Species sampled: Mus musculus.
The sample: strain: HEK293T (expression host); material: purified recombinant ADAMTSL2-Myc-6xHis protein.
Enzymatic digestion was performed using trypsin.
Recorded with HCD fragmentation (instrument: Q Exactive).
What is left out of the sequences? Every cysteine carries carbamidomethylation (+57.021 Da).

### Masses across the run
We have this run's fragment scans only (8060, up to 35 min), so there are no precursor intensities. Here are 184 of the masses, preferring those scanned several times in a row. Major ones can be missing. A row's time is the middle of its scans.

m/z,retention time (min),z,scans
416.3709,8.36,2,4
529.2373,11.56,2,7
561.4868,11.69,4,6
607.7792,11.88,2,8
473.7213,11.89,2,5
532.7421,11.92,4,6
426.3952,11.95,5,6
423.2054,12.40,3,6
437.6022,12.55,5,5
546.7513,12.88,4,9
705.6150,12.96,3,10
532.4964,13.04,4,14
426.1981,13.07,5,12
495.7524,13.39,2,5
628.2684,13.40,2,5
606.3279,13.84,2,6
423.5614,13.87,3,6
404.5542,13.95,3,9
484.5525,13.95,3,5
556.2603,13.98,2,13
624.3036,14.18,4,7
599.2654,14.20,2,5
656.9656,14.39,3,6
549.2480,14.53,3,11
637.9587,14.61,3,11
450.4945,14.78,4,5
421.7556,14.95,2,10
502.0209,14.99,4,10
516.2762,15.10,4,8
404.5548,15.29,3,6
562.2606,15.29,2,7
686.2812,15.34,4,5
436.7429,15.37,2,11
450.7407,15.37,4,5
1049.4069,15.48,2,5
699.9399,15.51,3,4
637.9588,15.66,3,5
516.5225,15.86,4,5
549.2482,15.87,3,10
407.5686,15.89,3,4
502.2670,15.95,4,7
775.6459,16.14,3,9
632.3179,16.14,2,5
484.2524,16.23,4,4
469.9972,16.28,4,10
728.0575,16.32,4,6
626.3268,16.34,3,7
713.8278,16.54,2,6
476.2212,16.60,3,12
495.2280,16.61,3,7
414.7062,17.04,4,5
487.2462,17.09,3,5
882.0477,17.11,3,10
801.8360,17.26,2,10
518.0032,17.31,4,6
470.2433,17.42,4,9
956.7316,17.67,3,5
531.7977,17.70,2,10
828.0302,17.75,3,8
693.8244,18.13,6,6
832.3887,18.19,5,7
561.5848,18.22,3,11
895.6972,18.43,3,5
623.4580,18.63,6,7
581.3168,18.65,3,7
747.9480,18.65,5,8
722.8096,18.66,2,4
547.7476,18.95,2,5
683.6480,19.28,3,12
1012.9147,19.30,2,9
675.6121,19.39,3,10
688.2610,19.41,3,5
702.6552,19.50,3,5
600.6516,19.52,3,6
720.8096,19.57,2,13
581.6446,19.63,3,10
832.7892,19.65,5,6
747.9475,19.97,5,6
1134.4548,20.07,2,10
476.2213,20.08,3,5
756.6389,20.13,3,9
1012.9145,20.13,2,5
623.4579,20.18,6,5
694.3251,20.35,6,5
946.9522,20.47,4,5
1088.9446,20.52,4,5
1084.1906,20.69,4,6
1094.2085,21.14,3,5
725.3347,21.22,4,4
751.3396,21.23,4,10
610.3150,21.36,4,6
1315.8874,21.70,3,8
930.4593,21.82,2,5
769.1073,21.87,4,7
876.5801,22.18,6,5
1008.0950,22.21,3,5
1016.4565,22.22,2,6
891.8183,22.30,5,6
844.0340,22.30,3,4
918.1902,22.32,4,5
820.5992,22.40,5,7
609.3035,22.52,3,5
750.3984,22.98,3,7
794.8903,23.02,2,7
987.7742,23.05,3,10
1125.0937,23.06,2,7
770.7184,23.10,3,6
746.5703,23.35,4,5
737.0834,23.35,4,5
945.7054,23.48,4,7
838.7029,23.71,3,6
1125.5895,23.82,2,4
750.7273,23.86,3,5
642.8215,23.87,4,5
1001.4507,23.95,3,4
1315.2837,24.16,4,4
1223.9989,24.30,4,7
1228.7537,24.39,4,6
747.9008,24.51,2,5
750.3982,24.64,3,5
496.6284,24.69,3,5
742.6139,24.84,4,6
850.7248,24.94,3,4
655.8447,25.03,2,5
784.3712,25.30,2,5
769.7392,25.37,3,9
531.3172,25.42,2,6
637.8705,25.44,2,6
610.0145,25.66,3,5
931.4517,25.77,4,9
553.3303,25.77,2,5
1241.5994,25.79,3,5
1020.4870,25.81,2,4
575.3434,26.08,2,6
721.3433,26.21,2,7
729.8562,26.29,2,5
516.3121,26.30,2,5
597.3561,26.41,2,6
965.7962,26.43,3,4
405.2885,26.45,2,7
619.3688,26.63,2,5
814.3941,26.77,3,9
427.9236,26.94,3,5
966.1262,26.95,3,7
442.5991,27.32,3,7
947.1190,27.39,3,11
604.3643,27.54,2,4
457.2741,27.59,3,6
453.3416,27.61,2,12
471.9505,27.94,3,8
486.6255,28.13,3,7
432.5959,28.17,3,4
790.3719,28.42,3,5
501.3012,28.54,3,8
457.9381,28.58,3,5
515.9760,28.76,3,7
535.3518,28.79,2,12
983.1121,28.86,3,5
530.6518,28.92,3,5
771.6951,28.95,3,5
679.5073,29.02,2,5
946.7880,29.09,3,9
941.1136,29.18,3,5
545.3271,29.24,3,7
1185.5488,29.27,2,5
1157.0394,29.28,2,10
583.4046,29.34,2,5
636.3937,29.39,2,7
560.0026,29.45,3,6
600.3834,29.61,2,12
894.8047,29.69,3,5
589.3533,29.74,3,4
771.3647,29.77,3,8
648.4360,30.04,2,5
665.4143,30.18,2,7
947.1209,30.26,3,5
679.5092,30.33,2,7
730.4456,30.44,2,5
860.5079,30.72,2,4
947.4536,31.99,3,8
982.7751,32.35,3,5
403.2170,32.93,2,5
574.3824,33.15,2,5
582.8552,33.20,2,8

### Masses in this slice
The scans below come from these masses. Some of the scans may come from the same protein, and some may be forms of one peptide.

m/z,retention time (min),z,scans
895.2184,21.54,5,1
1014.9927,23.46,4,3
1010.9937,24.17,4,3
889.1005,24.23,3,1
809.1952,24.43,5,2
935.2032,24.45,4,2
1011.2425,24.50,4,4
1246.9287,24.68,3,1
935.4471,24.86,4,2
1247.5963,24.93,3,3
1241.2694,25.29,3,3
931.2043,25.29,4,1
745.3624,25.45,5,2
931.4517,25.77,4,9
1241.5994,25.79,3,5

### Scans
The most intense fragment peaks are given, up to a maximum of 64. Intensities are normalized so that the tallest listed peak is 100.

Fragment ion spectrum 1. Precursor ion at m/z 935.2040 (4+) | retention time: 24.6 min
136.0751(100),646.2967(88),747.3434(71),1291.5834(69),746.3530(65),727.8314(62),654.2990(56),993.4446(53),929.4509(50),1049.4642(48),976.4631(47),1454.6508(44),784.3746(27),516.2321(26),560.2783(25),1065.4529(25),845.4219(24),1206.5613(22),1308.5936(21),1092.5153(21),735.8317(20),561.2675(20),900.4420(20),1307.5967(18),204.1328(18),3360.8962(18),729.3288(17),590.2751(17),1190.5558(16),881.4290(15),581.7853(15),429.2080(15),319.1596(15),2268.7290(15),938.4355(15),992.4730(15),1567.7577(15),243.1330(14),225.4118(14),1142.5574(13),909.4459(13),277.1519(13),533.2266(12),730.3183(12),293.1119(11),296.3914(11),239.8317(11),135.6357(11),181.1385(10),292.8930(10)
Possible identities:
  RPMDVYETGIEYIVAQGPTNQGLNVM(+15.99)VWNQNGK, probability 80%
  RPMDVYETGIEYIVAQGP(+15.99)TNQGLNVMVWNQNGK, probability 10%
The site of the modification is ambiguous.
Marked peaks (best match): 136.0751 = imm Y, 646.2967 = b_11^2, 1291.5834 = b_11, 746.3530 = y_6, 727.8314 = b_12^2, 1049.4642 = b_9, 1454.6508 = b_12, 784.3746 = b_13^2, 516.2321 = b_9-H2O^2, 560.2783 = y_5, 845.4219 = y_7, 204.1328 = y_2, 729.3288 = y_6-NH3, 581.7853 = b_10^2, 429.2080 = y_4-NH3, 992.4730 = y_8, 1567.7577 = b_13, 243.1330 = internal IE, 1142.5574 = y_21^2, 277.1519 = internal YI, 293.1119 = internal YE

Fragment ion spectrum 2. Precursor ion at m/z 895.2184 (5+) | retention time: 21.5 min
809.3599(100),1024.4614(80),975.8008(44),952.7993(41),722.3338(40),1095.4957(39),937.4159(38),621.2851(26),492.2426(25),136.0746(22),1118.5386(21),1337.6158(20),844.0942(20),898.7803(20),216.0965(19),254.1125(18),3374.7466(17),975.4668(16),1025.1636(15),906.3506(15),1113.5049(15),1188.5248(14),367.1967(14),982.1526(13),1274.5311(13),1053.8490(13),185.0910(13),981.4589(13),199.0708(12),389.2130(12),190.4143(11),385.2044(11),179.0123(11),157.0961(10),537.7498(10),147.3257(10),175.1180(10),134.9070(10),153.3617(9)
Possible identities:
  SPSITFEYTLLQSPHM(+15.99)HHLPPVYYSFSEAASQSTESTER via the M+1 peak, probability 80%
Marked peaks: 809.3599 = y_7, 1024.4614 = y_9, 722.3338 = y_6, 1095.4957 = y_10, 937.4159 = y_8, 621.2851 = y_5, 492.2426 = y_4, 136.0746 = imm Y, 1118.5386 = b_19^2, 216.0965 = internal QS, 254.1125 = b_3-H2O, 367.1967 = b_4-H2O, 185.0910 = b_2, 981.4589 = b_25^3, 385.2044 = b_4, 157.0961 = a_2, 175.1180 = y_1

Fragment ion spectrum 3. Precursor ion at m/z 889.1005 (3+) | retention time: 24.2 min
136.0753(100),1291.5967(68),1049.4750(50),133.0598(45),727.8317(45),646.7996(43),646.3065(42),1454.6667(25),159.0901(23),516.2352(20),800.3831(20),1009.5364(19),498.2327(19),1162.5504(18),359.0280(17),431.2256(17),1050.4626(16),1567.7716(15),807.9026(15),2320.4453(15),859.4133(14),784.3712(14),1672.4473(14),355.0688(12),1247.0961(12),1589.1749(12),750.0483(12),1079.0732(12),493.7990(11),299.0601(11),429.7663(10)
Possible identities:
  RPMDVYETGIEYIVAQGPTNQGLN, probability 90%
Marked peaks: 136.0753 = imm Y, 1291.5967 = b_11, 1049.4750 = b_9, 133.0598 = y_1, 727.8317 = b_12^2, 646.3065 = y_6, 1454.6667 = b_12, 516.2352 = b_9-H2O^2, 800.3831 = y_8, 1162.5504 = b_10, 431.2256 = y_4, 1567.7716 = b_13, 784.3712 = b_13^2

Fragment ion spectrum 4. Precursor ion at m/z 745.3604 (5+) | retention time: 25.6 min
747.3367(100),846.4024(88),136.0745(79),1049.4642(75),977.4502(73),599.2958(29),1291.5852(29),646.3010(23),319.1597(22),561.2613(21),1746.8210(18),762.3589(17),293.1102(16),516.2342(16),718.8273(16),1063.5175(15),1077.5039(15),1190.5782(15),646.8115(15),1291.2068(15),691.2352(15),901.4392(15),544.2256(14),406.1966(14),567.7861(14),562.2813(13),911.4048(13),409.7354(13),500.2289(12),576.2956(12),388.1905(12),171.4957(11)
Possible identities:
  RPMDVYETGIEYIVAQGPTNQGLNVMVWNQN(+0.98)GK, probability 80%
Marked peaks: 747.3367 = y_6, 846.4024 = y_7, 136.0745 = imm Y, 1049.4642 = b_9, 977.4502 = y_8, 599.2958 = b_5, 1291.5852 = b_11, 646.3010 = b_11^2, 319.1597 = y_3, 561.2613 = y_5, 762.3589 = b_6, 293.1102 = internal YE, 516.2342 = b_9-H2O^2, 718.8273 = b_12-H2O^2, 1190.5782 = y_10, 544.2256 = y_5-NH3, 406.1966 = internal IEY, 500.2289 = b_4

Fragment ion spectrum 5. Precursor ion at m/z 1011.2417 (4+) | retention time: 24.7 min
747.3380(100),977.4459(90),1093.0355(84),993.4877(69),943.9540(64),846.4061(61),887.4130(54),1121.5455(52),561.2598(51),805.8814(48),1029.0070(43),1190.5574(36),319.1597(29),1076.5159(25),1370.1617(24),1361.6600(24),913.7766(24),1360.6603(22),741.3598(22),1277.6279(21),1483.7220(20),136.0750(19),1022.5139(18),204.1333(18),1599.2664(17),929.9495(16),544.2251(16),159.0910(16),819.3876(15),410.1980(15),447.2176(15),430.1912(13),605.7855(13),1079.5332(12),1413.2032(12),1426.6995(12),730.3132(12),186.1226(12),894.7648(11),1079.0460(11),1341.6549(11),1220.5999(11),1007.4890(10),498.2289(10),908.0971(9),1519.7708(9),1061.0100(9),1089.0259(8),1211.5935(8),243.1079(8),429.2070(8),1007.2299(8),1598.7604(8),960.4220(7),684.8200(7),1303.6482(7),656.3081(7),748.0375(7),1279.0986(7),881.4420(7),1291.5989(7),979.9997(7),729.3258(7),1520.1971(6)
Possible identities:
  YRRPMDVYETGIEYIVAQGPTNQGLNVMVWNQN(+0.98)GK, probability 99%
Marked peaks: 747.3380 = y_6, 977.4459 = y_8, 1093.0355 = b_18^2, 993.4877 = b_16^2, 943.9540 = b_15^2, 846.4061 = y_7, 887.4130 = b_14^2, 1121.5455 = b_19^2, 561.2598 = y_5, 805.8814 = b_13^2, 1029.0070 = b_17^2, 1190.5574 = y_10, 319.1597 = y_3, 1076.5159 = y_9, 1370.1617 = b_24^2, 1361.6600 = y_12 isotope, 913.7766 = b_24^3, 1360.6603 = y_12, 741.3598 = b_12^2, 1277.6279 = b_22^2, 1483.7220 = b_26^2, 136.0750 = imm Y, 1022.5139 = b_27^3, 204.1333 = y_2, 1599.2664 = b_28^2 isotope, 159.0910 = imm W, 819.3876 = b_6, 410.1980 = b_6^2, 447.2176 = y_4, 430.1912 = y_4-NH3, 605.7855 = b_9^2, 1426.6995 = b_25^2, 730.3132 = y_6-NH3, 186.1226 = y_2-H2O, 894.7648 = b_23^3, 1341.6549 = b_23^2, 1220.5999 = b_21^2, 498.2289 = internal PTNQG, 1211.5935 = b_21-H2O^2, 243.1079 = internal NQ, 429.2070 = y_4-H2O, 1598.7604 = b_28^2, 960.4220 = y_8-NH3, 684.8200 = b_11^2, 1303.6482 = y_11, 656.3081 = b_10^2, 748.0375 = b_19^3

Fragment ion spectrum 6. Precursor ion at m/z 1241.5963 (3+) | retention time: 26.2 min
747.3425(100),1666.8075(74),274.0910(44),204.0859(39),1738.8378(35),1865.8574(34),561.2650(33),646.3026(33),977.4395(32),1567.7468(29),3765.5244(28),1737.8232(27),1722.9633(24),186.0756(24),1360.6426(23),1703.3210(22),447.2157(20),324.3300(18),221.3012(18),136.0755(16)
Relative to scan 5, this peptide measures about 319.17 Da lighter. The peaks in common include scan 5's y_4, y_5, y_6, y_8 and y_12. Moved by the same mass, divided by the ion's charge: that scan's b_13^2 to 646.3026 (b_11^2 here).
Possible identities:
  RPMDVYETGIEYIVAQGPTNQGLNVMVWNQN(+0.98)GK, probability 85%
Marked peaks: 747.3425 = y_6, 1666.8075 = b_14, 1738.8378 = b_15 isotope, 561.2650 = y_5, 646.3026 = b_11^2, 977.4395 = y_8, 1567.7468 = b_13, 1737.8232 = b_15, 1360.6426 = y_12, 447.2157 = y_4, 136.0755 = imm Y

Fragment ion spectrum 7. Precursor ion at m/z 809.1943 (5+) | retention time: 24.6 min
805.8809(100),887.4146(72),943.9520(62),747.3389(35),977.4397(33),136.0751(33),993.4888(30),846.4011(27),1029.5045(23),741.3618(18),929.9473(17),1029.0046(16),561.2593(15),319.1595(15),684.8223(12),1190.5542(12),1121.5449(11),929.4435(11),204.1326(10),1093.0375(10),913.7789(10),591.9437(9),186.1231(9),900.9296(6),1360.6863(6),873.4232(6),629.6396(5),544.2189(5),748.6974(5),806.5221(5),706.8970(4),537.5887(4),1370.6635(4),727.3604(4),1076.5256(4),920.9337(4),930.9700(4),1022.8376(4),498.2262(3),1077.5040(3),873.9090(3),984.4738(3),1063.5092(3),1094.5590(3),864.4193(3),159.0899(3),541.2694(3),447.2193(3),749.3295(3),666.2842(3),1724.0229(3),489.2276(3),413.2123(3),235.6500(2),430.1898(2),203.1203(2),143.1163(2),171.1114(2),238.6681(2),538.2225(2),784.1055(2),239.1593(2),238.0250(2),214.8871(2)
The same neutral mass as scan 5, at another charge and at about the same time. Shared peaks include scan 5's y_3, y_4, y_5, y_6, y_7, y_8, y_9 and y_10.
Possible identities:
  YRRPMDVYETGIEYIVAQGPTNQGLNVMVWNQN(+0.98)GK, probability 99%
Marked peaks: 805.8809 = b_13^2, 887.4146 = b_14^2, 943.9520 = b_15^2, 747.3389 = y_6, 977.4397 = y_8, 136.0751 = imm Y, 993.4888 = b_16^2, 846.4011 = y_7, 1029.5045 = b_17^2 isotope, 741.3618 = b_12^2, 929.9473 = y_17^2 isotope, 1029.0046 = b_17^2, 561.2593 = y_5, 319.1595 = y_3, 684.8223 = b_11^2, 1190.5542 = y_10, 1121.5449 = b_19^2, 929.4435 = y_17^2, 204.1326 = y_2, 1093.0375 = b_18^2, 913.7789 = b_24^3, 591.9437 = b_14^3, 186.1231 = y_2-H2O, 900.9296 = y_16^2, 629.6396 = b_15^3, 537.5887 = b_13^3, 1076.5256 = y_9, 920.9337 = y_17-NH3^2, 498.2262 = internal PTNQG, 984.4738 = b_16-H2O^2, 1063.5092 = b_8-H2O, 159.0899 = imm W, 541.2694 = b_8^2, 447.2193 = y_4, 489.2276 = y_8^2, 413.2123 = internal NQGL, 430.1898 = y_4-NH3, 143.1163 = internal GI-CO, 171.1114 = internal GI

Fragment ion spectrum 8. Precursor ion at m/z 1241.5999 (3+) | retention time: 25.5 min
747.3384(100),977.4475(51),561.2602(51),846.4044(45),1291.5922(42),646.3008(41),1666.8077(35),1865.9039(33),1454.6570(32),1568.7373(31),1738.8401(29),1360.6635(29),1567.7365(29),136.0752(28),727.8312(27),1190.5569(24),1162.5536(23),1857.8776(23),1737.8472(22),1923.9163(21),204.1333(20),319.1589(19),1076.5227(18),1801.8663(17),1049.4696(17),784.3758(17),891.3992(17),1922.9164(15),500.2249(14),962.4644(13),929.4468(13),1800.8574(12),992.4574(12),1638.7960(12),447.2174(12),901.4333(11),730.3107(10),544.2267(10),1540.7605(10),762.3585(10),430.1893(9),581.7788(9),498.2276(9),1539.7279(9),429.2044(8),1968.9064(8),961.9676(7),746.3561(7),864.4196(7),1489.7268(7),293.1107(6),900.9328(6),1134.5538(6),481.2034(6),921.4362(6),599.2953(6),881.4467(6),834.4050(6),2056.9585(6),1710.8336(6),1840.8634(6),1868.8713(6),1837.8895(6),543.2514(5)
Same precursor as scan 6. The peaks in common include that scan's b_13, b_14, b_15, y_4, y_5, y_6, y_8 and y_12.
Possible identities:
  RPMDVYETGIEYIVAQGPTNQGLNVMVWNQN(+0.98)GK, probability 99%
Marked peaks: 747.3384 = y_6, 977.4475 = y_8, 561.2602 = y_5, 846.4044 = y_7, 1291.5922 = b_11, 646.3008 = b_11^2, 1666.8077 = b_14, 1865.9039 = b_16, 1454.6570 = b_12, 1568.7373 = b_13 isotope, 1738.8401 = b_15 isotope, 1360.6635 = y_12, 1567.7365 = b_13, 136.0752 = imm Y, 727.8312 = b_12^2, 1190.5569 = y_10, 1162.5536 = b_10, 1857.8776 = y_17, 1737.8472 = b_15, 1923.9163 = b_17 isotope, 204.1333 = y_2, 319.1589 = y_3, 1076.5227 = y_9, 1801.8663 = y_16 isotope, 1049.4696 = b_9, 784.3758 = b_13^2, 891.3992 = b_7, 1922.9164 = b_17, 500.2249 = b_4, 962.4644 = b_17^2 isotope, 929.4468 = y_17^2, 1800.8574 = y_16, 1638.7960 = b_29^2, 447.2174 = y_4, 901.4333 = y_16^2 isotope, 730.3107 = y_6-NH3, 762.3585 = b_6, 430.1893 = y_4-NH3, 581.7788 = b_10^2, 498.2276 = internal PTNQG, 429.2044 = y_4-H2O, 1968.9064 = y_18-NH3, 961.9676 = b_17^2, 293.1107 = internal YE, 900.9328 = y_16^2, 1134.5538 = a_10, 599.2953 = b_5, 2056.9585 = y_19, 1840.8634 = y_17-NH3

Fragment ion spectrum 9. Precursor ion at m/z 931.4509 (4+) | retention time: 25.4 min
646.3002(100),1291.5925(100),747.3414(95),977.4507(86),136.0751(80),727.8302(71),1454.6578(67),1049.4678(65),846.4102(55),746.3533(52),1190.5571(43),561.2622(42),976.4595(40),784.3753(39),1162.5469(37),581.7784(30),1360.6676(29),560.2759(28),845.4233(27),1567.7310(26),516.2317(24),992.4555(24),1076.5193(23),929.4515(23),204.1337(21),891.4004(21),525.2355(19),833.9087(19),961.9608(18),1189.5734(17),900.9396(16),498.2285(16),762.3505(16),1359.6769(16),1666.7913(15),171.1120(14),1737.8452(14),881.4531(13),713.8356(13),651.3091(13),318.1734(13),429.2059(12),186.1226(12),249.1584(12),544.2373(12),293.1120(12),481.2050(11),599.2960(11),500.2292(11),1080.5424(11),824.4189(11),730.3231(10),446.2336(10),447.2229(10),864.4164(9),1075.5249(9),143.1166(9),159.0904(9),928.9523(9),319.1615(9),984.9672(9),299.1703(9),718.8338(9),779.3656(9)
Same neutral mass as scan 8, in a different charge state and at about the same time. Recurring here: that scan's y_6, y_7, y_8, y_9, y_10, y_12, y_16^2 and y_17^2.
Possible identities:
  RPMDVYETGIEYIVAQGPTNQGLNVMVWNQN(+0.98)GK, probability 65%
  RPMDVYETGIEYIVAQGPTNQGLNVMVWN(+0.98)QNGK, probability 25%
The site of the modification is ambiguous.
Marked peaks (best match): 646.3002 = b_11^2, 1291.5925 = b_11, 747.3414 = y_6, 977.4507 = y_8, 136.0751 = imm Y, 727.8302 = b_12^2, 1454.6578 = b_12, 1049.4678 = b_9, 846.4102 = y_7, 1190.5571 = y_10, 561.2622 = y_5, 784.3753 = b_13^2, 1162.5469 = b_10, 581.7784 = b_10^2, 1360.6676 = y_12, 1567.7310 = b_13, 516.2317 = b_9-H2O^2, 992.4555 = b_8, 1076.5193 = y_9, 929.4515 = y_17^2, 204.1337 = y_2, 891.4004 = b_7, 525.2355 = b_9^2, 833.9087 = b_14^2, 961.9608 = b_17^2, 900.9396 = y_16^2, 498.2285 = internal PTNQG, 762.3505 = b_6, 1666.7913 = b_14, 171.1120 = internal GI, 1737.8452 = b_15, 429.2059 = y_4-H2O, 186.1226 = y_2-H2O, 544.2373 = y_5-NH3, 293.1120 = internal YE, 599.2960 = b_5, 500.2292 = b_4, 730.3231 = y_6-NH3, 447.2229 = y_4, 143.1166 = internal GI-CO, 159.0904 = imm W, 319.1615 = y_3, 984.9672 = y_18-NH3^2, 299.1703 = internal VAQ, 718.8338 = b_12-H2O^2

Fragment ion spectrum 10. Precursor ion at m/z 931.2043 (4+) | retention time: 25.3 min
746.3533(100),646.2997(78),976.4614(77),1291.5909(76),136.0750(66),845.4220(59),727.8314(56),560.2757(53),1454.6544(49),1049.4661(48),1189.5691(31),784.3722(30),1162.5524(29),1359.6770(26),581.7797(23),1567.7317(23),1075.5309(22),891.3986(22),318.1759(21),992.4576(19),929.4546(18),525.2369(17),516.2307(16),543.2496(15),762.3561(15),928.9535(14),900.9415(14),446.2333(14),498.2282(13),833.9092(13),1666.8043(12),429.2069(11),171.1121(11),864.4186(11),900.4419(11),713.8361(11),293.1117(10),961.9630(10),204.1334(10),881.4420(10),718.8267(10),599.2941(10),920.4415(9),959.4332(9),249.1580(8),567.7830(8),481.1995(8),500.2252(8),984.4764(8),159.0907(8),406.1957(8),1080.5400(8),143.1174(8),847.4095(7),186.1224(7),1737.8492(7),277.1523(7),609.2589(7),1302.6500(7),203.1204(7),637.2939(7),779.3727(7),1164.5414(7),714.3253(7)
Compared with scan 6, the neutral mass is about 0.98 Da lighter. Shared peaks include scan 6's b_11^2, b_13, b_14 and b_15. Shifted by that mass: scan 6's y_4 to 446.2333, y_5 to 560.2757, y_6 to 746.3533, y_8 to 976.4614, y_12 to 1359.6770.
Possible identities:
  RPMDVYETGIEYIVAQGPTNQGLNVMVWNQNGK, probability 99%
Marked peaks: 746.3533 = y_6, 646.2997 = b_11^2, 976.4614 = y_8, 1291.5909 = b_11, 136.0750 = imm Y, 845.4220 = y_7, 727.8314 = b_12^2, 560.2757 = y_5, 1454.6544 = b_12, 1049.4661 = b_9, 1189.5691 = y_10, 784.3722 = b_13^2, 1162.5524 = b_10, 1359.6770 = y_12, 581.7797 = b_10^2, 1567.7317 = b_13, 1075.5309 = y_9, 891.3986 = b_7, 318.1759 = y_3, 929.4546 = y_17^2 isotope, 525.2369 = b_9^2, 516.2307 = b_9-H2O^2, 543.2496 = y_5-NH3, 762.3561 = b_6, 928.9535 = y_17^2, 900.9415 = y_16^2 isotope, 446.2333 = y_4, 498.2282 = internal PTNQG, 833.9092 = b_14^2, 1666.8043 = b_14, 429.2069 = y_4-NH3, 171.1121 = internal GI, 900.4419 = y_16^2, 293.1117 = internal YE, 961.9630 = b_17^2, 204.1334 = y_2, 718.8267 = b_12-H2O^2, 599.2941 = b_5, 920.4415 = y_17-NH3^2, 959.4332 = y_8-NH3, 249.1580 = internal YI-CO, 500.2252 = b_4, 984.4764 = y_18-NH3^2, 159.0907 = imm W, 406.1957 = internal IEY, 143.1174 = internal GI-CO, 186.1224 = y_2-H2O, 1737.8492 = b_15, 277.1523 = internal YI, 1302.6500 = y_11, 637.2939 = b_11-H2O^2

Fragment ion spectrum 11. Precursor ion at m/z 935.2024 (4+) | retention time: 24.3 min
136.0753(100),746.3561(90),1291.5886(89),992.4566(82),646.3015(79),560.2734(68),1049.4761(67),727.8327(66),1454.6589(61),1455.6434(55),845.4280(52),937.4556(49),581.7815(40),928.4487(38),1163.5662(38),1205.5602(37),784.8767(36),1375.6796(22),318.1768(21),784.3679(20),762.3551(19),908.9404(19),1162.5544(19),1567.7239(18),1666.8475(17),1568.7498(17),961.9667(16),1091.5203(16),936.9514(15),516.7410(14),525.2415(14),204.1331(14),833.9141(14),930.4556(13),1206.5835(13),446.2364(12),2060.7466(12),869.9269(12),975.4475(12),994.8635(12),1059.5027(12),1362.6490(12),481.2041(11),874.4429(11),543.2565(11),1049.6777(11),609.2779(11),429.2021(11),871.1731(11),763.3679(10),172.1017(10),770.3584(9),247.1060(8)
Relative to scan 10, the neutral mass is about 15.99 Da heavier. Recurring here: that scan's b_14^2, b_17^2, y_2, y_3, y_4, y_5, y_6 and y_7. Moved by the same mass, divided by the ion's charge: scan 10's y_9 to 1091.5203, y_10 to 1205.5602, y_12 to 1375.6796, y_17^2 to 936.9514.
Possible identities:
  RPMDVYETGIEYIVAQGPTNQGLNVM(+15.99)VWNQNGK, probability 99%
Marked peaks: 136.0753 = imm Y, 746.3561 = y_6, 1291.5886 = b_11, 992.4566 = b_8, 646.3015 = b_11^2, 560.2734 = y_5, 1049.4761 = b_9, 727.8327 = b_12^2, 1454.6589 = b_12, 845.4280 = y_7, 581.7815 = b_10^2, 928.4487 = y_17-NH3^2, 1205.5602 = y_10, 784.8767 = b_13^2 isotope, 1375.6796 = y_12, 318.1768 = y_3, 784.3679 = b_13^2, 762.3551 = b_6, 1162.5544 = b_10, 1567.7239 = b_13, 1666.8475 = b_14, 961.9667 = b_17^2, 1091.5203 = y_9, 936.9514 = y_17^2, 525.2415 = b_9^2, 204.1331 = y_2, 833.9141 = b_14^2, 446.2364 = y_4, 975.4475 = y_8-NH3, 543.2565 = y_5-NH3, 429.2021 = y_4-NH3

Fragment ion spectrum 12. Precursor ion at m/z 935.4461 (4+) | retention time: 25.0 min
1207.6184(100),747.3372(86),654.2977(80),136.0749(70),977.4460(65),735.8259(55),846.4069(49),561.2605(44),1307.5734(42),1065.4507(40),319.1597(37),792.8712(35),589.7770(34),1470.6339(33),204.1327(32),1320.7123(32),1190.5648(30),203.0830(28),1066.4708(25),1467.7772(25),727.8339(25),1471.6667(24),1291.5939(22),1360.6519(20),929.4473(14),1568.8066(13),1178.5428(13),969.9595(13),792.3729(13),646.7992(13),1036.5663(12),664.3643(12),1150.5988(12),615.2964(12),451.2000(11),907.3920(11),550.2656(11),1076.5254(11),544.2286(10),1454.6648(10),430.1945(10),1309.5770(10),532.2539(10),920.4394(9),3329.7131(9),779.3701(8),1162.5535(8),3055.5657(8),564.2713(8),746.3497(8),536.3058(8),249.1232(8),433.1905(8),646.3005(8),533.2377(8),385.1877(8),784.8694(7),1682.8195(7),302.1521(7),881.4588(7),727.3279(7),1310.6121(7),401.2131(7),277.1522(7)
Against scan 11, this peptide measures about 0.97 Da heavier. The peaks in common include scan 11's y_2. Shifted by that mass: scan 11's y_3 to 319.1597, y_5 to 561.2605, y_6 to 747.3372, y_7 to 846.4069.
Possible identities:
  RPM(+15.99)DVYETGIEYIVAQGPTNQGLNVMVWNQN(+0.98)GK, probability 98%
Marked peaks: 747.3372 = y_6, 654.2977 = b_11^2, 136.0749 = imm Y, 977.4460 = y_8, 735.8259 = b_12^2, 846.4069 = y_7, 561.2605 = y_5, 1307.5734 = b_11, 1065.4507 = b_9, 319.1597 = y_3, 589.7770 = b_10^2, 1470.6339 = b_12, 204.1327 = y_2, 1190.5648 = y_10, 1360.6519 = y_12, 929.4473 = y_17^2, 1178.5428 = b_10, 969.9595 = b_17^2, 792.3729 = b_13^2, 615.2964 = b_5, 907.3920 = b_7, 1076.5254 = y_9, 544.2286 = y_5-NH3, 430.1945 = y_4-NH3, 920.4394 = y_17-H2O^2, 533.2377 = b_9^2, 1682.8195 = b_14, 727.3279 = b_12-NH3^2, 277.1522 = internal YI

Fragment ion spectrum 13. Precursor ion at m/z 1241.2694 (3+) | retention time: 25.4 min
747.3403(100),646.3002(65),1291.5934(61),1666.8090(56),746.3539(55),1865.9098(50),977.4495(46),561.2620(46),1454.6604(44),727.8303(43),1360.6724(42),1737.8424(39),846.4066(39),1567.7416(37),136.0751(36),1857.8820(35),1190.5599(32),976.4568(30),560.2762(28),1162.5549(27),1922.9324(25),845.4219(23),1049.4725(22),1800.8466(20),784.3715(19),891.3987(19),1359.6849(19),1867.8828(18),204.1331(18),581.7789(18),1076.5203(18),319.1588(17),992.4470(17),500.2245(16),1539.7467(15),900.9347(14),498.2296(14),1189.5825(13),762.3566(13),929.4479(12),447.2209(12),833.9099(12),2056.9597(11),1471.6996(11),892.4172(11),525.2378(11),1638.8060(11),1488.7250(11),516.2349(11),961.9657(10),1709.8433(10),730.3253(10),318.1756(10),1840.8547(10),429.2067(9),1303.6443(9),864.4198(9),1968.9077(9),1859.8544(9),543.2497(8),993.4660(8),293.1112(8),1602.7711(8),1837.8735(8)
The same neutral mass as scan 10, at another charge and at about the same time. Shared peaks include that scan's y_2, y_3, y_5, y_6, y_7, y_8, y_10 and y_12.
Possible identities:
  RPMDVYETGIEYIVAQGPTNQGLNVMVWNQNGK, probability 99%
Marked peaks: 646.3002 = b_11^2, 1291.5934 = b_11, 1666.8090 = b_14, 746.3539 = y_6, 1865.9098 = b_16, 1454.6604 = b_12, 727.8303 = b_12^2, 1737.8424 = b_15, 1567.7416 = b_13, 136.0751 = imm Y, 976.4568 = y_8, 560.2762 = y_5, 1162.5549 = b_10, 1922.9324 = b_17, 845.4219 = y_7, 1049.4725 = b_9, 784.3715 = b_13^2, 891.3987 = b_7, 1359.6849 = y_12, 204.1331 = y_2, 581.7789 = b_10^2, 992.4470 = b_8, 500.2245 = b_4, 1539.7467 = a_13, 498.2296 = internal PTNQG, 1189.5825 = y_10, 762.3566 = b_6, 833.9099 = b_14^2, 525.2378 = b_9^2, 1638.8060 = a_14, 1488.7250 = b_27^2, 516.2349 = b_9-H2O^2, 961.9657 = b_17^2, 1709.8433 = a_15, 318.1756 = y_3, 429.2067 = y_4-NH3, 543.2497 = y_5-NH3, 293.1112 = internal YE

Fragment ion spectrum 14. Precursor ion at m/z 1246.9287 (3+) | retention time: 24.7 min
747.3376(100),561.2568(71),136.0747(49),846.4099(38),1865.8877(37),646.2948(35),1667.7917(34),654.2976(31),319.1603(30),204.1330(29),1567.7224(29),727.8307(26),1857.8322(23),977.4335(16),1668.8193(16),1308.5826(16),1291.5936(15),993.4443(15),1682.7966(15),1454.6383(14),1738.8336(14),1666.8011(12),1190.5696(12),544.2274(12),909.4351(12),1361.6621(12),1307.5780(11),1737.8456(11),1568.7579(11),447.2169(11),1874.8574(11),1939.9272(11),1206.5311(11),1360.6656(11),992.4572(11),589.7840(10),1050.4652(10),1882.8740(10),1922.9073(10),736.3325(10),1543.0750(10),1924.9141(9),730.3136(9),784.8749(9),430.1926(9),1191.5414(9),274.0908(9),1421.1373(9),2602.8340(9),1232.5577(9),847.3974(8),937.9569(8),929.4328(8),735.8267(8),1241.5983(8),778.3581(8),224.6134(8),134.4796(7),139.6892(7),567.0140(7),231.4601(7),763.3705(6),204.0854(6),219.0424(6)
The same neutral mass as scan 12, in a different charge state and at about the same time. A modification may sit on another residue here, which would move the fragments between the two sites. Shared peaks include scan 12's y_2, y_3, y_5, y_6 and y_7.
Possible identities:
  RPMDVYETGIEYIVAQGPTNQGLNVM(+15.99)VWNQN(+0.98)GK, probability 70%
  RPMDVYETGIEYIVAQGP(+15.99)TNQGLNVMVWNQN(+0.98)GK, probability 15%
The site of the modification is ambiguous.
Marked peaks (best match): 747.3376 = y_6, 561.2568 = y_5, 136.0747 = imm Y, 846.4099 = y_7, 1865.8877 = b_16, 646.2948 = b_11^2, 319.1603 = y_3, 204.1330 = y_2, 1567.7224 = b_13, 727.8307 = b_12^2, 1668.8193 = y_30-H2O^2, 1291.5936 = b_11, 993.4443 = y_8, 1454.6383 = b_12, 1666.8011 = b_14, 544.2274 = y_5-NH3, 1737.8456 = b_15, 447.2169 = y_4, 1206.5311 = y_10, 992.4572 = b_8, 1922.9073 = b_17, 730.3136 = y_6-NH3, 430.1926 = y_4-NH3

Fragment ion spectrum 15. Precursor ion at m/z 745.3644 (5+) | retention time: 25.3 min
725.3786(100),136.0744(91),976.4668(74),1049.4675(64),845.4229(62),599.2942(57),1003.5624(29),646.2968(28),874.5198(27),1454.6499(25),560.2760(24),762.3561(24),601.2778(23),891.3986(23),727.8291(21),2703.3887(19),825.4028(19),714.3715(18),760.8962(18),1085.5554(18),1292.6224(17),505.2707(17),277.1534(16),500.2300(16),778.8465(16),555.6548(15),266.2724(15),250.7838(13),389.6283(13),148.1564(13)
Possible identities:
  RPMDVYETGIEYIVAQGPTNQGLNVMVWNQNGK via the M+1 peak, probability 85%
Marked peaks: 136.0744 = imm Y, 976.4668 = y_8, 1049.4675 = b_9, 845.4229 = y_7, 599.2942 = b_5, 646.2968 = b_11^2, 1454.6499 = b_12, 560.2760 = y_5, 762.3561 = b_6, 891.3986 = b_7, 727.8291 = b_12^2, 277.1534 = internal YI, 500.2300 = b_4

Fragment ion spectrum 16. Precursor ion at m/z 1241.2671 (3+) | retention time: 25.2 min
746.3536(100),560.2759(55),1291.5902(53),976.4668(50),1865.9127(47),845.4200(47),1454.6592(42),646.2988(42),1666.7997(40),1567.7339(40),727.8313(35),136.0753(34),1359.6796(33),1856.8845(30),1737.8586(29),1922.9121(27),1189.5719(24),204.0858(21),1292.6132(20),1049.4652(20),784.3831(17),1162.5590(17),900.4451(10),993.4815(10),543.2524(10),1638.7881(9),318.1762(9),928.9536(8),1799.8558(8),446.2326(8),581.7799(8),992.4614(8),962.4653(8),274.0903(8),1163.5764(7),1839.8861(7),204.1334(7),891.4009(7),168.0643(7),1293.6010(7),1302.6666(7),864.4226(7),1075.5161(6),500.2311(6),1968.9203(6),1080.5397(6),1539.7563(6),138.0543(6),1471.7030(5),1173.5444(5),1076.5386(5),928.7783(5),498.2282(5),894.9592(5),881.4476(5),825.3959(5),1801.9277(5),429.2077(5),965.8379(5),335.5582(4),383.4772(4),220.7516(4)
The same precursor as scan 13 and at about the same time. The peaks in common include that scan's y_2, y_3, y_5, y_6, y_7, y_8, y_10 and y_12.
Possible identities:
  RPMDVYETGIEYIVAQGPTNQGLNVMVWNQNGK, probability 99%
Marked peaks: 746.3536 = y_6, 560.2759 = y_5, 1291.5902 = b_11, 976.4668 = y_8, 1865.9127 = b_16, 845.4200 = y_7, 1454.6592 = b_12, 646.2988 = b_11^2, 1666.7997 = b_14, 1567.7339 = b_13, 727.8313 = b_12^2, 136.0753 = imm Y, 1359.6796 = y_12, 1856.8845 = y_17, 1737.8586 = b_15, 1922.9121 = b_17, 1189.5719 = y_10, 1049.4652 = b_9, 784.3831 = b_13^2, 1162.5590 = b_10, 900.4451 = y_16^2, 543.2524 = y_5-NH3, 1638.7881 = b_29^2, 318.1762 = y_3, 928.9536 = y_17^2, 1799.8558 = y_16, 446.2326 = y_4, 581.7799 = b_10^2, 992.4614 = b_8, 1839.8861 = y_17-NH3, 204.1334 = y_2, 891.4009 = b_7, 1302.6666 = y_11, 1075.5161 = y_9, 500.2311 = b_4, 1471.7030 = y_27-H2O^2, 1173.5444 = b_21-NH3^2, 498.2282 = internal PTNQG, 825.3959 = b_14-NH3^2, 429.2077 = y_4-NH3

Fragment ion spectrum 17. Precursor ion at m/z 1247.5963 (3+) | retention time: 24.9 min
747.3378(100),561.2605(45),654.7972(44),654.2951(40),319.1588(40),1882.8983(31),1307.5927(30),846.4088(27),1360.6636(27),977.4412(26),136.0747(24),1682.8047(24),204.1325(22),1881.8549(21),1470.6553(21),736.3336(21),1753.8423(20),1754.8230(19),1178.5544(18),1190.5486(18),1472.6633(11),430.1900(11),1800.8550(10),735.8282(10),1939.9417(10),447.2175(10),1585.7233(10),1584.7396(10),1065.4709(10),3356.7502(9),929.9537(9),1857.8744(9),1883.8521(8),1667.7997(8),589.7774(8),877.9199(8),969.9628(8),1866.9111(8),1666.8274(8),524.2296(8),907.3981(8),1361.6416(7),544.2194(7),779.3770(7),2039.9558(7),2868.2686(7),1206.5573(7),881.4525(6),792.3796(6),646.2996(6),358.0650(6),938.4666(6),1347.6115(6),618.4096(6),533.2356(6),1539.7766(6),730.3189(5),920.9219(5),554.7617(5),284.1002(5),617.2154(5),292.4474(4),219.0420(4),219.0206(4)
Possible identities:
  RPM(+15.99)DVYETGIEYIVAQGPTNQGLNVMVWNQN(+0.98)GK via the M+2 peak, probability 90%
Marked peaks: 747.3378 = y_6, 561.2605 = y_5, 654.7972 = b_11^2 isotope, 654.2951 = b_11^2, 319.1588 = y_3, 1307.5927 = b_11, 846.4088 = y_7, 1360.6636 = y_12, 977.4412 = y_8, 136.0747 = imm Y, 1682.8047 = b_14, 204.1325 = y_2, 1470.6553 = b_12, 736.3336 = b_12^2 isotope, 1753.8423 = b_15, 1178.5544 = b_10, 1190.5486 = y_10, 430.1900 = y_4-NH3, 1800.8550 = y_16, 735.8282 = b_12^2, 447.2175 = y_4, 1585.7233 = y_14-NH3, 1065.4709 = b_9, 1857.8744 = y_17, 589.7774 = b_10^2, 969.9628 = b_17^2, 524.2296 = b_9-H2O^2, 907.3981 = b_7, 2039.9558 = y_19-NH3, 792.3796 = b_13^2, 533.2356 = b_9^2, 730.3189 = y_6-NH3, 920.9219 = y_17-NH3^2

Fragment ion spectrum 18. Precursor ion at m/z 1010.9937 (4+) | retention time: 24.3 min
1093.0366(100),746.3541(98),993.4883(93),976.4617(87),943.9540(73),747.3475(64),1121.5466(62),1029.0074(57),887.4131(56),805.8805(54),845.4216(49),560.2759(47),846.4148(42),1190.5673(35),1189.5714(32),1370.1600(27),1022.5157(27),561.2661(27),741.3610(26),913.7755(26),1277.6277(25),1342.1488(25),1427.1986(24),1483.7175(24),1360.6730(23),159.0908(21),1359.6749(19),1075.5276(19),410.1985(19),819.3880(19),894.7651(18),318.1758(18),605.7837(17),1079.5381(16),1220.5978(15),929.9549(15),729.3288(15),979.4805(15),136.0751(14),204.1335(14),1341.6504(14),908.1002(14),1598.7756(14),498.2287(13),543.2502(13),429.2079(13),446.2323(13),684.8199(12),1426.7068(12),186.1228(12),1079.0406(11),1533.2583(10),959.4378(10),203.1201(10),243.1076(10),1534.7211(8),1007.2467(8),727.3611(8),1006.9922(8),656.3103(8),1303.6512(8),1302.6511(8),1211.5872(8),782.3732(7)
Against scan 7, this peptide measures about 0.99 Da lighter. The peaks in common include scan 7's b_14^2, b_15^2, b_16^2, b_17^2, b_18^2, b_19^2, b_24^3 and y_2. Moved by the same mass: that scan's y_3 to 318.1758, y_4 to 446.2323, y_5 to 560.2759, y_6 to 746.3541, y_7 to 845.4216.
Possible identities:
  YRRPMDVYETGIEYIVAQGPTNQGLNVMVWNQNGK, probability 99%
Marked peaks: 1093.0366 = b_18^2, 746.3541 = y_6, 993.4883 = b_16^2, 976.4617 = y_8, 943.9540 = b_15^2, 1121.5466 = b_19^2, 1029.0074 = b_17^2, 887.4131 = b_14^2, 805.8805 = b_13^2, 845.4216 = y_7, 560.2759 = y_5, 1190.5673 = y_10 isotope, 1189.5714 = y_10, 1370.1600 = b_24^2, 741.3610 = b_12^2, 913.7755 = b_24^3, 1277.6277 = b_22^2, 1342.1488 = b_23^2 isotope, 1427.1986 = b_25^2 isotope, 1483.7175 = b_26^2, 1360.6730 = y_12 isotope, 159.0908 = imm W, 1359.6749 = y_12, 1075.5276 = y_9, 410.1985 = b_6^2, 819.3880 = b_6, 894.7651 = b_23^3, 318.1758 = y_3, 605.7837 = b_9^2, 1220.5978 = b_21^2, 729.3288 = y_6-NH3, 136.0751 = imm Y, 204.1335 = y_2, 1341.6504 = b_23^2, 1598.7756 = b_28^2, 498.2287 = internal PTNQG, 543.2502 = y_5-NH3, 429.2079 = y_4-NH3, 446.2323 = y_4, 684.8199 = b_11^2, 1426.7068 = b_25^2, 186.1228 = y_2-H2O, 1533.2583 = b_27^2, 959.4378 = y_8-NH3, 243.1076 = internal NQ, 656.3103 = b_10^2, 1303.6512 = y_11 isotope, 1302.6511 = y_11, 1211.5872 = b_21-H2O^2

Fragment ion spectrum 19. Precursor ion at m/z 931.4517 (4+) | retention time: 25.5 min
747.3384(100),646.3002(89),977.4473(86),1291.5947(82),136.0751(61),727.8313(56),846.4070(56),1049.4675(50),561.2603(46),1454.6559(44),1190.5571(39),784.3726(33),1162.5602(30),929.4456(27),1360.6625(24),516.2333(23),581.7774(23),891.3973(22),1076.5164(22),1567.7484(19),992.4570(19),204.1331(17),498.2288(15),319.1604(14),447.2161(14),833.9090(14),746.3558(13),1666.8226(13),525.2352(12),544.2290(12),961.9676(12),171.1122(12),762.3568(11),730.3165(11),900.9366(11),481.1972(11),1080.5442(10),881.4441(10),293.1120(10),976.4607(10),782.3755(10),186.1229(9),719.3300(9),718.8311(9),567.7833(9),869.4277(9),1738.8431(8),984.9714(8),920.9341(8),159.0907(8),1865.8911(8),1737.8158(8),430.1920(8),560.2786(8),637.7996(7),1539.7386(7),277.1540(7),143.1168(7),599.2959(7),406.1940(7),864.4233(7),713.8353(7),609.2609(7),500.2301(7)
Same neutral mass as scan 8, in a different charge state and at about the same time. Shared peaks include that scan's y_6, y_7, y_8, y_9, y_10, y_12, y_16^2 and y_17^2.
Possible identities:
  RPMDVYETGIEYIVAQGPTNQGLNVMVWNQN(+0.98)GK, probability 99%
Marked peaks: 747.3384 = y_6, 646.3002 = b_11^2, 977.4473 = y_8, 1291.5947 = b_11, 136.0751 = imm Y, 727.8313 = b_12^2, 846.4070 = y_7, 1049.4675 = b_9, 561.2603 = y_5, 1454.6559 = b_12, 1190.5571 = y_10, 784.3726 = b_13^2, 1162.5602 = b_10, 929.4456 = y_17^2, 1360.6625 = y_12, 516.2333 = b_9-H2O^2, 581.7774 = b_10^2, 891.3973 = b_7, 1076.5164 = y_9, 1567.7484 = b_13, 204.1331 = y_2, 498.2288 = internal PTNQG, 319.1604 = y_3, 447.2161 = y_4, 833.9090 = b_14^2, 1666.8226 = b_14, 525.2352 = b_9^2, 544.2290 = y_5-NH3, 961.9676 = b_17^2, 171.1122 = internal GI, 762.3568 = b_6, 730.3165 = y_6-NH3, 900.9366 = y_16^2, 293.1120 = internal YE, 186.1229 = y_2-H2O, 719.3300 = b_12-H2O^2 isotope, 718.8311 = b_12-H2O^2, 869.4277 = b_15^2, 984.9714 = y_18-NH3^2, 920.9341 = y_17-NH3^2, 159.0907 = imm W, 1865.8911 = b_16, 430.1920 = y_4-NH3, 1539.7386 = a_13, 277.1540 = internal YI, 143.1168 = internal GI-CO, 599.2959 = b_5, 406.1940 = internal IEY, 500.2301 = b_4

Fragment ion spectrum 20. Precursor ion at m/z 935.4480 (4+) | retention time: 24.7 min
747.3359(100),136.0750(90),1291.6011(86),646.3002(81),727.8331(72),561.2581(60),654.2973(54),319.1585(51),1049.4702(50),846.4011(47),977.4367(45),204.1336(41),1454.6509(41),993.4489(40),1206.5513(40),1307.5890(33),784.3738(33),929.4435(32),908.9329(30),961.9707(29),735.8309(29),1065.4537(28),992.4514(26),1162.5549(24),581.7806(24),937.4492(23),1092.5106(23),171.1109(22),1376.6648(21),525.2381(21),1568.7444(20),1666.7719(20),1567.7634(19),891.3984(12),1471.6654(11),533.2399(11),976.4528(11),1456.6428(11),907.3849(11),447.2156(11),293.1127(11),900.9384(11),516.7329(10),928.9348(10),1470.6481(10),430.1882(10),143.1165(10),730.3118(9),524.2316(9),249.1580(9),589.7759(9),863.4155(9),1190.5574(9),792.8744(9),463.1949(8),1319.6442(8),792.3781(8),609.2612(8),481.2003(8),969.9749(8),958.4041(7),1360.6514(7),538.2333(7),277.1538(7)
Same precursor as scan 12 and at about the same time. A modification may sit on another residue here, which would move the fragments between the two sites. The peaks in common include scan 12's y_2, y_3, y_5, y_6 and y_7.
Possible identities:
  RPMDVYETGIEYIVAQGPTNQGLNVM(+15.99)VWNQN(+0.98)GK, probability 99%
Marked peaks: 747.3359 = y_6, 136.0750 = imm Y, 1291.6011 = b_11, 646.3002 = b_11^2, 727.8331 = b_12^2, 561.2581 = y_5, 319.1585 = y_3, 1049.4702 = b_9, 846.4011 = y_7, 204.1336 = y_2, 1454.6509 = b_12, 993.4489 = y_8, 1206.5513 = y_10, 784.3738 = b_13^2, 929.4435 = y_8-CH4SO, 908.9329 = y_16^2, 961.9707 = b_17^2, 992.4514 = b_8, 1162.5549 = b_10, 581.7806 = b_10^2, 937.4492 = y_17^2, 1092.5106 = y_9, 171.1109 = internal GI, 1376.6648 = y_12, 525.2381 = b_9^2, 1567.7634 = b_13, 891.3984 = b_7, 447.2156 = y_4, 293.1127 = internal YE, 516.7329 = b_9-NH3^2, 928.9348 = y_17-NH3^2, 430.1882 = y_4-NH3, 143.1165 = internal GI-CO, 730.3118 = y_6-NH3, 249.1580 = internal YI-CO, 1319.6442 = y_11, 277.1538 = internal YI

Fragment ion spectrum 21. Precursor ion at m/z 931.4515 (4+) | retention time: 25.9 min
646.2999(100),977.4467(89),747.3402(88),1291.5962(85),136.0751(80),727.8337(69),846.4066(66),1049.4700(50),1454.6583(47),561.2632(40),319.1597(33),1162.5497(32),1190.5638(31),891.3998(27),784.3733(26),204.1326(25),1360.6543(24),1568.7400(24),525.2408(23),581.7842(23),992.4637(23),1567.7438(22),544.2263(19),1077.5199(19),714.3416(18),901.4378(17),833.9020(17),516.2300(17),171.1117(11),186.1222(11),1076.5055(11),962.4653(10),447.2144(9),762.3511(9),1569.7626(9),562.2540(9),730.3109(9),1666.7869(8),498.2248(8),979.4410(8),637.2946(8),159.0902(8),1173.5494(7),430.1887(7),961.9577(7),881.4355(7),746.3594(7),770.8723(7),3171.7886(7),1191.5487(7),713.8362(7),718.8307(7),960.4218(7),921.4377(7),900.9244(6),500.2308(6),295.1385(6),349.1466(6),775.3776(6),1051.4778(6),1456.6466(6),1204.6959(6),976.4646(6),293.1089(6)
The same precursor as scan 19 and at about the same time. Recurring here: scan 19's y_5, y_6, y_7, y_8, y_9, y_10, y_12 and y_16^2.
Possible identities:
  RPMDVYETGIEYIVAQGPTNQGLNVMVWNQN(+0.98)GK, probability 99%
Marked peaks: 646.2999 = b_11^2, 977.4467 = y_8, 747.3402 = y_6, 1291.5962 = b_11, 136.0751 = imm Y, 727.8337 = b_12^2, 846.4066 = y_7, 1049.4700 = b_9, 1454.6583 = b_12, 561.2632 = y_5, 319.1597 = y_3, 1162.5497 = b_10, 1190.5638 = y_10, 891.3998 = b_7, 784.3733 = b_13^2, 204.1326 = y_2, 1360.6543 = y_12, 1568.7400 = b_13 isotope, 525.2408 = b_9^2, 581.7842 = b_10^2, 992.4637 = b_8, 1567.7438 = b_13, 544.2263 = y_5-NH3, 833.9020 = b_14^2, 516.2300 = b_9-H2O^2, 171.1117 = internal GI, 186.1222 = y_2-H2O, 1076.5055 = y_9, 962.4653 = b_17^2 isotope, 447.2144 = y_4, 762.3511 = b_6, 730.3109 = y_6-NH3, 1666.7869 = b_14, 498.2248 = internal PTNQG, 637.2946 = b_11-H2O^2, 159.0902 = imm W, 1173.5494 = y_10-NH3, 430.1887 = y_4-NH3, 961.9577 = b_17^2, 718.8307 = b_12-H2O^2, 960.4218 = y_8-NH3, 900.9244 = y_16^2, 500.2308 = b_4, 775.3776 = b_13-H2O^2

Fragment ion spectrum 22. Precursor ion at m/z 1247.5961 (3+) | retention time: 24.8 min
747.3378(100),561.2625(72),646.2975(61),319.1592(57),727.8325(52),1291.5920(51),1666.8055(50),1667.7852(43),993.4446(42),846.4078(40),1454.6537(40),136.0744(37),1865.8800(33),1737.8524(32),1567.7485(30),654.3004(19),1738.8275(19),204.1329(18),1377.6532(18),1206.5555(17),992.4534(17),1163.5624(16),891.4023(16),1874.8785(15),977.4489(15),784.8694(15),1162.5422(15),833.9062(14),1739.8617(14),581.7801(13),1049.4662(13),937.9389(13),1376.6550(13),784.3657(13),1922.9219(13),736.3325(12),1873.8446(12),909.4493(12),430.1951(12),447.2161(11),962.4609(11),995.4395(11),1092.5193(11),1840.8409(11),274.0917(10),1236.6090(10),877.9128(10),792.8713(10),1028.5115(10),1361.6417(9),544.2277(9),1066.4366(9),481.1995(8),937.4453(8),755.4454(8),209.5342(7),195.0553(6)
Possible identities:
  RPMDVYETGIEYIVAQGPTNQGLNVM(+15.99)VWNQN(+0.98)GK via the M+2 peak, probability 90%
Marked peaks: 747.3378 = y_6, 561.2625 = y_5, 646.2975 = b_11^2, 319.1592 = y_3, 727.8325 = b_12^2, 1291.5920 = b_11, 1666.8055 = b_14, 993.4446 = y_8, 846.4078 = y_7, 1454.6537 = b_12, 136.0744 = imm Y, 1865.8800 = b_16, 1737.8524 = b_15, 1567.7485 = b_13, 204.1329 = y_2, 1377.6532 = y_12 isotope, 1206.5555 = y_10, 992.4534 = b_8, 891.4023 = b_7, 784.8694 = b_13^2 isotope, 1162.5422 = b_10, 833.9062 = b_14^2, 581.7801 = b_10^2, 1049.4662 = b_9, 937.9389 = y_17^2 isotope, 1376.6550 = y_12, 784.3657 = b_13^2, 1922.9219 = b_17, 1873.8446 = y_17, 430.1951 = y_4-NH3, 447.2161 = y_4, 1092.5193 = y_9, 1028.5115 = y_9-CH4SO, 544.2277 = y_5-NH3, 937.4453 = y_17^2

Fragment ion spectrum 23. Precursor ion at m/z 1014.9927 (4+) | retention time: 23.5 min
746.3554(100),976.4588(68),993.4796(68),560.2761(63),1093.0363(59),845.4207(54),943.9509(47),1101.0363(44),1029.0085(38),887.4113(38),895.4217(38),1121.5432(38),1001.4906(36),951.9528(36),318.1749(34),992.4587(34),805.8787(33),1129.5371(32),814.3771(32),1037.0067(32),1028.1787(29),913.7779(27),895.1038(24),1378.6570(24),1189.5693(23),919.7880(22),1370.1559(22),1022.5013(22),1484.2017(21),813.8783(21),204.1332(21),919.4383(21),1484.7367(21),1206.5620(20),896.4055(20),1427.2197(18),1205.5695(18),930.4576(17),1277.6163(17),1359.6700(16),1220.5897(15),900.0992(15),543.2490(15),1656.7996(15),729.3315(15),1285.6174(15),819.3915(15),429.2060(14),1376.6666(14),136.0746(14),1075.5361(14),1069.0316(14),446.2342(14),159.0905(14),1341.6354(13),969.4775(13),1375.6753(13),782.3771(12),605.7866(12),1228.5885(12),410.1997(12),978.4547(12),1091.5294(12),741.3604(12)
Against scan 18, this peptide measures about 16.00 Da heavier. Shared peaks include scan 18's b_24^2, b_24^3, y_2, y_3, y_4, y_5, y_6 and y_7. Moved by the same mass: that scan's y_8 to 992.4587, y_9 to 1091.5294, y_10 to 1205.5695, y_12 to 1375.6753.
Possible identities:
  YRRPMDVYETGIEYIVAQGPTNQGLNVM(+15.99)VWNQNGK, probability 99%
Marked peaks: 746.3554 = y_6, 993.4796 = b_16^2, 560.2761 = y_5, 1093.0363 = b_18^2, 845.4207 = y_7, 943.9509 = b_15^2, 1029.0085 = b_17^2, 887.4113 = b_14^2, 1121.5432 = b_19^2, 318.1749 = y_3, 992.4587 = y_8, 805.8787 = b_13^2, 913.7779 = b_24^3, 1370.1559 = b_24^2, 1022.5013 = b_27^3, 204.1332 = y_2, 1205.5695 = y_10, 1277.6163 = b_22^2, 1220.5897 = b_21^2, 543.2490 = y_5-NH3, 729.3315 = y_6-NH3, 819.3915 = b_6, 429.2060 = y_4-NH3, 136.0746 = imm Y, 446.2342 = y_4, 159.0905 = imm W, 1341.6354 = b_23^2, 1375.6753 = y_12, 605.7866 = b_9^2, 410.1997 = b_6^2, 1091.5294 = y_9, 741.3604 = b_12^2

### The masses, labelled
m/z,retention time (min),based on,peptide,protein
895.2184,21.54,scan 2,SPSITFEYTLLQSPHM(+15.99)HHLPPVYYSFSEAASQSTESTER via the M+1 peak (uncertain),"Adamtsl2, if the peptide is right"
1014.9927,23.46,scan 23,YRRPMDVYETGIEYIVAQGPTNQGLNVM(+15.99)VWNQNGK,Adamtsl2
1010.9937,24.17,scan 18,YRRPMDVYETGIEYIVAQGPTNQGLNVMVWNQNGK,Adamtsl2
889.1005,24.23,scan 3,RPMDVYETGIEYIVAQGPTNQGLN,Adamtsl2
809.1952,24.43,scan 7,YRRPMDVYETGIEYIVAQGPTNQGLNVMVWNQN(+0.98)GK,Adamtsl2
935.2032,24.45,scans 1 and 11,RPMDVYETGIEYIVAQGPTNQGLNVM(+15.99)VWNQNGK,Adamtsl2
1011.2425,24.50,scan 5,YRRPMDVYETGIEYIVAQGPTNQGLNVMVWNQN(+0.98)GK,Adamtsl2
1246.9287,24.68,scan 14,RPMDVYETGIEYIVAQGPTNQGLNVM(+15.99)VWNQN(+0.98)GK (site uncertain),Adamtsl2
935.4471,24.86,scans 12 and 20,RPMDVYETGIEYIVAQGPTNQGLNVM(+15.99)VWNQN(+0.98)GK,Adamtsl2
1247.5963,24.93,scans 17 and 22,RPMDVYETGIEYIVAQGPTNQGLNVM(+15.99)VWNQN(+0.98)GK via the M+2 peak,Adamtsl2
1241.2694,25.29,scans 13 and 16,RPMDVYETGIEYIVAQGPTNQGLNVMVWNQNGK,Adamtsl2
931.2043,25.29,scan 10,RPMDVYETGIEYIVAQGPTNQGLNVMVWNQNGK,Adamtsl2
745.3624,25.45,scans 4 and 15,RPMDVYETGIEYIVAQGPTNQGLNVMVWNQNGK via the M+1 peak,Adamtsl2
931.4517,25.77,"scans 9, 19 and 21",RPMDVYETGIEYIVAQGPTNQGLNVMVWNQN(+0.98)GK,Adamtsl2
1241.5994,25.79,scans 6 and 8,RPMDVYETGIEYIVAQGPTNQGLNVMVWNQN(+0.98)GK,Adamtsl2

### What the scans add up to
- Scans 1, 3, 5, 6, 7, 8, 9, 10, 11, 12, 13, 14, 15, 16, 17, 18, 19, 20, 21, 22 and 23: 3 peptides of ADAMTS-like protein 2 (Adamtsl2, Q7TSK7). These scans cover residues 286-320 of its 957 residues. Scans 2 and 4 may belong here too.